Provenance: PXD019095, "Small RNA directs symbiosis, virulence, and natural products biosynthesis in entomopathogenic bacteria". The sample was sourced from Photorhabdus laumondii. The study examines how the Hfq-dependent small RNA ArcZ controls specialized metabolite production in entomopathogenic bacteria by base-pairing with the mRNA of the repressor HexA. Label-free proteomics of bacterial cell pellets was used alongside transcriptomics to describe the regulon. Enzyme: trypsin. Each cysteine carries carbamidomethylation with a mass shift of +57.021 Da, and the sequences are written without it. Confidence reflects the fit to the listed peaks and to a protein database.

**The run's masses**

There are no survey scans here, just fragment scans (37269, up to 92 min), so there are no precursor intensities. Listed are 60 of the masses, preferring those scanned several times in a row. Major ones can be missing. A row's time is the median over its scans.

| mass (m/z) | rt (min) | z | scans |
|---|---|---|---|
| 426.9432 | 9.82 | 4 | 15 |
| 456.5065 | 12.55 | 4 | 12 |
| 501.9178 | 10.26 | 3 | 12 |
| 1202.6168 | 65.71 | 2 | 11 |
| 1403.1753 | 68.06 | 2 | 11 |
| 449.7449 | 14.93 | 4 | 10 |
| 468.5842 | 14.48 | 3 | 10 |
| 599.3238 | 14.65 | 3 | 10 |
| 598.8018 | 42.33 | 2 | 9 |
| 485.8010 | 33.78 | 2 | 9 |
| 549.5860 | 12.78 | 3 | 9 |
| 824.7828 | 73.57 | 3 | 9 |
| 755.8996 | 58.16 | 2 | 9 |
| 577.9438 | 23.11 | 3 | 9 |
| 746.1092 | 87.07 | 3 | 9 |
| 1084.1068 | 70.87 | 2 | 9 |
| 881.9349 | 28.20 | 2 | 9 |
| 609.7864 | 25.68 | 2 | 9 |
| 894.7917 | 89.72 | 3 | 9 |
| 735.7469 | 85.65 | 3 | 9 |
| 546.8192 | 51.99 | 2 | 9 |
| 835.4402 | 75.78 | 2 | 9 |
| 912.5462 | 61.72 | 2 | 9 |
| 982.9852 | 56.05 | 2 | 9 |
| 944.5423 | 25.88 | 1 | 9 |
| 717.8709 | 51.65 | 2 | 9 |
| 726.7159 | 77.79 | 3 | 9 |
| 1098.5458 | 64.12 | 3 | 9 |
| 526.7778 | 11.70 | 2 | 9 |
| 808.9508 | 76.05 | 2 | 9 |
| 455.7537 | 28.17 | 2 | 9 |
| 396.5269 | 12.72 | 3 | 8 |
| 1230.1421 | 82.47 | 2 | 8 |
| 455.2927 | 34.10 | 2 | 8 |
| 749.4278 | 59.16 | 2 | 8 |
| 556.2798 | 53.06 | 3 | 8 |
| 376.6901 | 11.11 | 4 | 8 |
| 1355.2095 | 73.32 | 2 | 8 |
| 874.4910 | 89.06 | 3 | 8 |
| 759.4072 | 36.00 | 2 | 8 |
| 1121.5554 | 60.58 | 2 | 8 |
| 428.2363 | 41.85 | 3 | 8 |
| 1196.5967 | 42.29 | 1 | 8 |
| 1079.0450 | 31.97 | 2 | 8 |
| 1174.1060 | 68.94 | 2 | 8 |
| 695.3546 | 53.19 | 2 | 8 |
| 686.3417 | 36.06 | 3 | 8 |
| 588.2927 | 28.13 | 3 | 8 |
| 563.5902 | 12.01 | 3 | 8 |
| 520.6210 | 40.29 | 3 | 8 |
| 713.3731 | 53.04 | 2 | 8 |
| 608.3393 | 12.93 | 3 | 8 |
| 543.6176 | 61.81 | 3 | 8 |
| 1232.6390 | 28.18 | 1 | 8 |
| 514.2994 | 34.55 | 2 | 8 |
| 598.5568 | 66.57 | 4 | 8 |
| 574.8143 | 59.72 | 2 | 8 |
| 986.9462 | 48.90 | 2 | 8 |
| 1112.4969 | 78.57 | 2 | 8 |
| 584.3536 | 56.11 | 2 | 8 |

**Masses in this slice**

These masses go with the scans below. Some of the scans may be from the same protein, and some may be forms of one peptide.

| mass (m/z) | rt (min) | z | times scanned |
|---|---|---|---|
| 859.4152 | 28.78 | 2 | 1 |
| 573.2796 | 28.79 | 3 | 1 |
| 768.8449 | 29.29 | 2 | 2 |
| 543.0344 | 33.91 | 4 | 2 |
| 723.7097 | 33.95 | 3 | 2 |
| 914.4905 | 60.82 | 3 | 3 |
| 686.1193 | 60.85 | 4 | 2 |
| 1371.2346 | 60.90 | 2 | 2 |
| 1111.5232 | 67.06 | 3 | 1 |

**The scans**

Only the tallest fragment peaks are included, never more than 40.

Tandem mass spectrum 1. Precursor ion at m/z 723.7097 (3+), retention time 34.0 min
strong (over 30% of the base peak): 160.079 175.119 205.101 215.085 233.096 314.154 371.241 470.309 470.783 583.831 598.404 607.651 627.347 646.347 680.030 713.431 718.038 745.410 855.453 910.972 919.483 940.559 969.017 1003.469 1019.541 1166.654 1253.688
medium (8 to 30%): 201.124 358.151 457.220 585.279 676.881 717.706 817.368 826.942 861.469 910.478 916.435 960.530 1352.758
Best match: MTVQGYHVSPEGGLDKVPVR 99%
Source protein: Killer protein of pyocin s3 (GPY51_16160, A0A6L9JUP4)
Peak assignments: y1 = 175.119; int(TV) = 201.124; a2 = 205.101; b2-H2O = 215.085; b2 = 233.096; b3-H2O = 314.154; int(GYH) = 358.151; y3 = 371.241; int(GYHV) = 457.220; y4 = 470.309; y9 2+ = 470.783; y11 2+ = 583.831; y5 = 598.404; y12 2+ = 627.347; y18 3+ = 646.347; y13 2+ = 676.881; y19 3+ = 680.030; y6 = 713.431; parent-H2O 3+ = 717.706; parent-NH3 3+ = 718.038; y14 2+ = 745.410; b7 = 817.368; y15 2+ = 826.942; y16 2+ = 855.453; y17-H2O 2+ = 910.478; y17-NH3 2+ = 910.972; b8 = 916.435; y17 2+ = 919.483; y9 = 940.559; y18 2+ = 969.017; b9 = 1003.469; y19 2+ = 1019.541; y11 = 1166.654; y12 = 1253.688; y13 = 1352.758

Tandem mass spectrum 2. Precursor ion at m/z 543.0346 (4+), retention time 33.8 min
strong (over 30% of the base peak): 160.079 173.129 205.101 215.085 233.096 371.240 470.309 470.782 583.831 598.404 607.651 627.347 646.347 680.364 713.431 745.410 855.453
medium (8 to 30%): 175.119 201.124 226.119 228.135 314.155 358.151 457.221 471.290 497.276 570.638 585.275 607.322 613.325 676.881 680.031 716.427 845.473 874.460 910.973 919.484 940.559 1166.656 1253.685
Same neutral mass as scan 1, at another charge and at about the same time. Shared peaks include that scan's y12, y12 2+, y13 2+, y14 2+, y16 2+, y17 2+, y18 3+ and y19 3+.
Best match: MTVQGYHVSPEGGLDKVPVR 99%
Source protein: Killer protein of pyocin s3 (GPY51_16160, A0A6L9JUP4)
Peak assignments: int(TV-CO) = 173.129; y1 = 175.119; int(TV) = 201.124; a2 = 205.101; b2-H2O = 215.085; int(VQ) = 228.135; b2 = 233.096; b3-H2O = 314.155; int(GYH) = 358.151; y3 = 371.240; int(GYHV) = 457.221; y4 = 470.309; y9 2+ = 470.782; y9 2+ isotope = 471.290; y14 3+ = 497.276; y16 3+ = 570.638; y11 2+ = 583.831; y5 = 598.404; y17 3+ = 613.325; y12 2+ = 627.347; y18 3+ = 646.347; y13 2+ = 676.881; y19 3+ = 680.031; y19 3+ isotope = 680.364; y6 = 713.431; y14 2+ = 745.410; y16 2+ = 855.453; y17-NH3 2+ = 910.973; y17 2+ = 919.484; y9 = 940.559; y11 = 1166.656; y12 = 1253.685

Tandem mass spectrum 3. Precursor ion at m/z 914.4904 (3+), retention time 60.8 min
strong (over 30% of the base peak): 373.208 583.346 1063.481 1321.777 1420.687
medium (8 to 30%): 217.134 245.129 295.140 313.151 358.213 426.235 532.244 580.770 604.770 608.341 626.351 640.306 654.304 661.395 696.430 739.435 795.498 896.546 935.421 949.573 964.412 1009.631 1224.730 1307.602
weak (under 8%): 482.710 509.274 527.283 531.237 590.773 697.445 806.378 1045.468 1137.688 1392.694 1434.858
Best match: VPAHTGNEEQPFIPSQITVLPIPEK 99%
Source protein: Killer protein of pyocin s3 (GPY51_16160, A0A6L9JUP4)
Peak assignments: int(PF-CO) = 217.134; int(PF) = 245.129; int(PSQ-H2O) = 295.140; int(PSQ) = 313.151; int(PFI) = 358.213; y3 = 373.208; int(IPSQ) = 426.235; int(PSQIT) = 527.283; b10 2+ = 532.244; b11 2+ = 580.770; y5 = 583.346; int(PSQITV) = 626.351; b12 2+ = 654.304; y12 2+ = 661.395; y6 = 696.430; y6 isotope = 697.445; y7 = 795.498; b8 = 806.378; y8 = 896.546; b9 = 935.421; y9 = 1009.631; b10-H2O = 1045.468; b10 = 1063.481; y10 = 1137.688; y11 = 1224.730; b12 = 1307.602; y12 = 1321.777; a13 = 1392.694; b13 = 1420.687; y13 = 1434.858

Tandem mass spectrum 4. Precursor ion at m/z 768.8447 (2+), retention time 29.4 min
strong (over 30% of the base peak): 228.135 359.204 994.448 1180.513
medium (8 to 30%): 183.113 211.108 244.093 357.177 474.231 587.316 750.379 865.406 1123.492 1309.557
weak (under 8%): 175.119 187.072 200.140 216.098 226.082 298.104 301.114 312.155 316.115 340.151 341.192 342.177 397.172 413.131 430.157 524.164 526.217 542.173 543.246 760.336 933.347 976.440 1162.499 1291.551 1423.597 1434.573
Best match: LNEGEEDYLDPSR 99%
Source protein: Killer protein of pyocin s3 (GPY51_16160, A0A6L9JUP4)
Peak assignments: y1 = 175.119; int(EG) = 187.072; a2 = 200.140; b2-NH3 = 211.108; int(NE-CO) = 216.098; int(NE-H2O) = 226.082; b2 = 228.135; int(NE) = 244.093; int(EGE-H2O) = 298.104; int(NEG) = 301.114; int(EGE) = 316.115; b3-NH3 = 340.151; y3-H2O = 341.192; y3-NH3 = 342.177; b3 = 357.177; y3 = 359.204; b4-NH3 = 397.172; int(NEGE) = 430.157; y4 = 474.231; b5-NH3 = 526.217; b5 = 543.246; y5 = 587.316; y6 = 750.379; parent-NH3 2+ = 760.336; y7 = 865.406; b8-NH3 = 933.347; y8-H2O = 976.440; y8 = 994.448; y9 = 1123.492; y10-H2O = 1162.499; y10 = 1180.513; y11-H2O = 1291.551; y11 = 1309.557; y12 = 1423.597

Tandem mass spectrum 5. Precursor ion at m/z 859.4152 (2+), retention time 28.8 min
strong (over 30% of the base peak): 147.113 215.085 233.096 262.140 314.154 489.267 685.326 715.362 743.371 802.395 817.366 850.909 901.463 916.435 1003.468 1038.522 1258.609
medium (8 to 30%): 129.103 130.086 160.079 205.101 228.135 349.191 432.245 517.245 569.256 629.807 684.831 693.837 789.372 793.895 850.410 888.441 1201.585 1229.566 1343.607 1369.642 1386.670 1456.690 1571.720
Relative to scan 1, the neutral mass is about 451.29 Da lighter. Shared peaks include that scan's b2, b7, b8 and b9. Shifted by that mass: scan 1's y5 to 147.113 (y1 here), y6 to 262.140 (y2 here), y9 to 489.267 (y5 here), y11 to 715.362 (y7 here), y12 to 802.395 (y8 here).
Best match: MTVQGYHVSPEGGLDK 99%
Source protein: Killer protein of pyocin s3 (GPY51_16160, A0A6L9JUP4)
Peak assignments: y1-H2O = 129.103; y1-NH3 = 130.086; y1 = 147.113; a2 = 205.101; b2-H2O = 215.085; int(VQ) = 228.135; b2 = 233.096; y2 = 262.140; b3-H2O = 314.154; y4 = 432.245; y5 = 489.267; b5 = 517.245; int(PEGGLD) = 569.256; y12 2+ = 629.807; y13-H2O 2+ = 684.831; y13-NH3 2+ = 685.326; y13 2+ = 693.837; y7 = 715.362; y14 2+ = 743.371; a7 = 789.372; y15 2+ = 793.895; y8 = 802.395; b7 = 817.366; parent-H2O 2+ = 850.410; parent-NH3 2+ = 850.909; a8 = 888.441; y9 = 901.463; b8 = 916.435; b9 = 1003.468; y10 = 1038.522; y11 = 1201.585; b11 = 1229.566; y12 = 1258.609; b13 = 1343.607; y13-NH3 = 1369.642; y13 = 1386.670; b14 = 1456.690; b15 = 1571.720

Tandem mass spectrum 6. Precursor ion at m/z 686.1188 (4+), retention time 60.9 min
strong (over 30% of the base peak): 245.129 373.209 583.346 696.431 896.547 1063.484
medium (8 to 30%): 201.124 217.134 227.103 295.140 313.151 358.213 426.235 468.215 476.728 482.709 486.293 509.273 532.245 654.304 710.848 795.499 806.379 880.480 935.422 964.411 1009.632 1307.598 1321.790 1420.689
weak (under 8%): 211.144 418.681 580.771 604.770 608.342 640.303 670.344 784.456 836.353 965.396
The same neutral mass as scan 3, at another charge and at about the same time. Shared peaks include scan 3's b12 2+, b13, y3, y5, y6, y7, y8 and y9.
Best match: VPAHTGNEEQPFIPSQITVLPIPEK 99%
Source protein: Killer protein of pyocin s3 (GPY51_16160, A0A6L9JUP4)
Peak assignments: int(TV) = 201.124; int(IP) = 211.144; int(PF-CO) = 217.134; int(PE) = 227.103; int(PF) = 245.129; int(PSQ-H2O) = 295.140; int(PSQ) = 313.151; int(PFI) = 358.213; y3 = 373.209; int(IPSQ) = 426.235; b9 2+ = 468.215; y4 = 486.293; b10 2+ = 532.245; b11 2+ = 580.771; y5 = 583.346; b12 2+ = 654.304; y6 = 696.431; b13 2+ = 710.848; y7 = 795.499; b8 = 806.379; y8 = 896.547; b9 = 935.422; y9 = 1009.632; b10 = 1063.484; b12 = 1307.598; b13 = 1420.689

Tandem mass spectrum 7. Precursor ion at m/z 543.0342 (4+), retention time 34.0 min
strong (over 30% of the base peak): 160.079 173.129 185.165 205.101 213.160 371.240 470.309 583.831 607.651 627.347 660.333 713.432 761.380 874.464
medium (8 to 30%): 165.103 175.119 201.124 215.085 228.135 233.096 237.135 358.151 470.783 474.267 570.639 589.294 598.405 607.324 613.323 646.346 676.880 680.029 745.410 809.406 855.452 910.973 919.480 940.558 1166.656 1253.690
Same neutral mass as scan 1, in a different charge state and at about the same time. Shared peaks include scan 1's y12, y12 2+, y13 2+, y14 2+, y16 2+, y17 2+, y18 3+ and y19 3+.
Best match: MTVQGYHVSPEGGLDKVPVR 99%
Source protein: Killer protein of pyocin s3 (GPY51_16160, A0A6L9JUP4)
Peak assignments: int(TV-CO) = 173.129; y1 = 175.119; int(TV) = 201.124; a2 = 205.101; b2-H2O = 215.085; int(VQ) = 228.135; b2 = 233.096; int(HV) = 237.135; int(GYH) = 358.151; y3 = 371.240; y4 = 470.309; y9 2+ = 470.783; y16 3+ = 570.639; y11 2+ = 583.831; y5 = 598.405; y17 3+ = 613.323; y12 2+ = 627.347; y18 3+ = 646.346; y13 2+ = 676.880; y19 3+ = 680.029; y6 = 713.432; y14 2+ = 745.410; y16 2+ = 855.452; y17-NH3 2+ = 910.973; y17 2+ = 919.480; y9 = 940.558; y11 = 1166.656; y12 = 1253.690

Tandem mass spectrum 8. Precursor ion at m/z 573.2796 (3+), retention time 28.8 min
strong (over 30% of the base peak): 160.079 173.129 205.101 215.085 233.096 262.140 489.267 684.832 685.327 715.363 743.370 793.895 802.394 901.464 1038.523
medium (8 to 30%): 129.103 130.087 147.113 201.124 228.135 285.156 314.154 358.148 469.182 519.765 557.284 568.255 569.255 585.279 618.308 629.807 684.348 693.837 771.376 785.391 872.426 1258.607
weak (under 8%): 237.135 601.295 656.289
The same neutral mass as scan 5, in a different charge state and at about the same time. Shared peaks include scan 5's y8, y9, y10, y12, y12 2+, y13 2+, y14 2+ and y15 2+.
Best match: MTVQGYHVSPEGGLDK 99%
Source protein: Killer protein of pyocin s3 (GPY51_16160, A0A6L9JUP4)
Peak assignments: y1-H2O = 129.103; y1-NH3 = 130.087; y1 = 147.113; int(TV-CO) = 173.129; int(TV) = 201.124; a2 = 205.101; b2-H2O = 215.085; int(VQ) = 228.135; b2 = 233.096; int(HV) = 237.135; y2 = 262.140; int(VQG) = 285.156; b3-H2O = 314.154; int(GYH) = 358.148; y5 = 489.267; y10 2+ = 519.765; int(PEGGLD) = 569.255; y11 2+ = 601.295; y6 = 618.308; y12 2+ = 629.807; y13-H2O 2+ = 684.832; y13-NH3 2+ = 685.327; y13 2+ = 693.837; y7 = 715.363; y14 2+ = 743.370; y15 2+ = 793.895; y8 = 802.394; y9 = 901.464; y10 = 1038.523; y12 = 1258.607

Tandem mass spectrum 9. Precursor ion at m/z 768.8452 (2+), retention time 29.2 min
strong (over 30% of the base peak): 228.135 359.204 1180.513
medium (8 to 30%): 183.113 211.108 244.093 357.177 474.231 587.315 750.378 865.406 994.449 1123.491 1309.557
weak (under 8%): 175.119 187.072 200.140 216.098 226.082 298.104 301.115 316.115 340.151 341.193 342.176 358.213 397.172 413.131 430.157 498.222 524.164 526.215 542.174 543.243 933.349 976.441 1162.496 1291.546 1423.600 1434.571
The same precursor as scan 4 and at about the same time. Recurring here: scan 4's y5, y6, y7, y8, y9, y10, y11 and y12.
Best match: LNEGEEDYLDPSR 99%
Source protein: Killer protein of pyocin s3 (GPY51_16160, A0A6L9JUP4)
Peak assignments: y1 = 175.119; int(EG) = 187.072; a2 = 200.140; b2-NH3 = 211.108; int(NE-CO) = 216.098; int(NE-H2O) = 226.082; b2 = 228.135; int(NE) = 244.093; int(EGE-H2O) = 298.104; int(NEG) = 301.115; int(EGE) = 316.115; b3-NH3 = 340.151; y3-H2O = 341.193; y3-NH3 = 342.176; b3 = 357.177; y3 = 359.204; b4-NH3 = 397.172; int(NEGE) = 430.157; y4 = 474.231; b5-NH3 = 526.215; b5 = 543.243; y5 = 587.315; y6 = 750.378; y7 = 865.406; b8-NH3 = 933.349; y8-H2O = 976.441; y8 = 994.449; y9 = 1123.491; y10-H2O = 1162.496; y10 = 1180.513; y11-H2O = 1291.546; y11 = 1309.557; y12 = 1423.600

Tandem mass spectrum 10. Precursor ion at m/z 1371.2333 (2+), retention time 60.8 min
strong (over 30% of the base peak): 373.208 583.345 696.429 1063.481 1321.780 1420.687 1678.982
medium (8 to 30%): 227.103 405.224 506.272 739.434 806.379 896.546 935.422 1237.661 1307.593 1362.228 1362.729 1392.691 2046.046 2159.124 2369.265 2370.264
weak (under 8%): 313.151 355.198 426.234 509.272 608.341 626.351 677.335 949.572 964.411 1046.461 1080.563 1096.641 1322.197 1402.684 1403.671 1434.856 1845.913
The same neutral mass as scan 3, at another charge and at about the same time. Shared peaks include that scan's b12, b13, y3, y5, y6, y8, y12 and y13.
Best match: VPAHTGNEEQPFIPSQITVLPIPEK 99%
Source protein: Killer protein of pyocin s3 (GPY51_16160, A0A6L9JUP4)
Peak assignments: int(PE) = 227.103; int(PSQ) = 313.151; y3-H2O = 355.198; y3 = 373.208; b4 = 405.224; int(IPSQ) = 426.234; b5 = 506.272; y5 = 583.345; int(PSQITV) = 626.351; b7 = 677.335; y6 = 696.429; b8 = 806.379; y8 = 896.546; b9 = 935.422; b10-NH3 = 1046.461; b10 = 1063.481; y22 2+ = 1237.661; b12 = 1307.593; y12 = 1321.780; parent-H2O 2+ = 1362.228; parent-H2O 2+ isotope = 1362.729; a13 = 1392.691; b13-H2O = 1402.684; b13-NH3 = 1403.671; b13 = 1420.687; y13 = 1434.856; y15 = 1678.982; b17 = 1845.913; b19 = 2046.046; b20 = 2159.124; b22 = 2369.265; b22 isotope = 2370.264

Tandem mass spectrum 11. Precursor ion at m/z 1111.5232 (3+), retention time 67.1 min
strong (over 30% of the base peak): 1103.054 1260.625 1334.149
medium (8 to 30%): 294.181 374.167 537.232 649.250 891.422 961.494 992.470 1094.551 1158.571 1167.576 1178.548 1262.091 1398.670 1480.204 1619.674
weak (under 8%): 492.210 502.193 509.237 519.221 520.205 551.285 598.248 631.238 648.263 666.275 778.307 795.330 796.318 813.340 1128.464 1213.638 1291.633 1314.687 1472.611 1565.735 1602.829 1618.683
Best match: TTGNYEFWEPGEYRPTILWTPNEQEFK 99%
Source protein: Killer protein of pyocin s3 (GPY51_16160, A0A6L9JUP4)
Peak assignments: y2 = 294.181; b4 = 374.167; a5 = 509.237; b5-H2O = 519.221; b5-NH3 = 520.205; b5 = 537.232; y4 = 551.285; int(PNEQE) = 598.248; b6-H2O = 648.263; b6-NH3 = 649.250; b6 = 666.275; b7-H2O = 795.330; b7-NH3 = 796.318; b7 = 813.340; y7 = 891.422; y15 2+ = 961.494; y8 = 992.470; y18-NH3 2+ = 1094.551; y18 2+ = 1103.054; b9 = 1128.464; y19-H2O 2+ = 1158.571; y19 2+ = 1167.576; y9 = 1178.548; y20 2+ = 1260.625; y10 = 1291.633; y21 2+ = 1334.149; y22 2+ = 1398.670; y23 2+ = 1480.204; y25 2+ = 1565.735; y13 = 1602.829

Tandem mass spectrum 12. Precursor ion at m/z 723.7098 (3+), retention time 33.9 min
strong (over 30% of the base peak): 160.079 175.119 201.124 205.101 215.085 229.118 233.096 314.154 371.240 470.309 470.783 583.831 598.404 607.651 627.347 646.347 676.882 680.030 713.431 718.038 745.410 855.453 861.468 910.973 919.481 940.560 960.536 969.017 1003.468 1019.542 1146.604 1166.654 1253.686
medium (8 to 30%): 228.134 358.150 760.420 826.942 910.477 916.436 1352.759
The same neutral mass as scan 7, at another charge and at about the same time. The peaks in common include that scan's y12, y12 2+, y13 2+, y14 2+, y16 2+, y17 2+, y18 3+ and y19 3+.
Best match: MTVQGYHVSPEGGLDKVPVR 99%
Source protein: Killer protein of pyocin s3 (GPY51_16160, A0A6L9JUP4)
Peak assignments: y1 = 175.119; int(TV) = 201.124; a2 = 205.101; b2-H2O = 215.085; int(VQ) = 228.134; b2 = 233.096; b3-H2O = 314.154; int(GYH) = 358.150; y3 = 371.240; y4 = 470.309; y9 2+ = 470.783; y11 2+ = 583.831; y5 = 598.404; y12 2+ = 627.347; y18 3+ = 646.347; y13 2+ = 676.882; y19 3+ = 680.030; y6 = 713.431; parent-NH3 3+ = 718.038; y14 2+ = 745.410; y15 2+ = 826.942; y16 2+ = 855.453; y17-H2O 2+ = 910.477; y17-NH3 2+ = 910.973; b8 = 916.436; y17 2+ = 919.481; y9 = 940.560; y18 2+ = 969.017; b9 = 1003.468; y19 2+ = 1019.542; y11 = 1166.654; y12 = 1253.686; y13 = 1352.759
Probable second peptide in the scan: DIADAVTAAGVEVSK (2+), giving b2 = 229.118; y8 = 760.420; y9 = 861.468; y10 = 960.536; y12 = 1146.604

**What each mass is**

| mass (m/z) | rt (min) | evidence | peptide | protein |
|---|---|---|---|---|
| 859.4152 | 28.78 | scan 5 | MTVQGYHVSPEGGLDK | Killer protein of pyocin s3 (A0A6L9JUP4) |
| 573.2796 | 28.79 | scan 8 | MTVQGYHVSPEGGLDK | Killer protein of pyocin s3 (A0A6L9JUP4) |
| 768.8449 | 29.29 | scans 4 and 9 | LNEGEEDYLDPSR | Killer protein of pyocin s3 (A0A6L9JUP4) |
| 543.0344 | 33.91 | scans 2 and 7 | MTVQGYHVSPEGGLDKVPVR | Killer protein of pyocin s3 (A0A6L9JUP4) |
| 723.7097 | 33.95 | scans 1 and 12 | MTVQGYHVSPEGGLDKVPVR | Killer protein of pyocin s3 (A0A6L9JUP4) |
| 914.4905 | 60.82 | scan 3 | VPAHTGNEEQPFIPSQITVLPIPEK | Killer protein of pyocin s3 (A0A6L9JUP4) |
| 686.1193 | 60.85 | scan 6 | VPAHTGNEEQPFIPSQITVLPIPEK | Killer protein of pyocin s3 (A0A6L9JUP4) |
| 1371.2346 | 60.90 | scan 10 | VPAHTGNEEQPFIPSQITVLPIPEK | Killer protein of pyocin s3 (A0A6L9JUP4) |
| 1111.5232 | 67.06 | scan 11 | TTGNYEFWEPGEYRPTILWTPNEQEFK | Killer protein of pyocin s3 (A0A6L9JUP4) |

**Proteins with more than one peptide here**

- Scans 1, 2, 3, 4, 5, 6, 7, 8, 9, 10, 11 and 12: 5 peptides of Killer protein of pyocin s3 (GPY51_16160, A0A6L9JUP4). These scans cover residues 269-281, 309-328 and 335-386 of its 557 residues.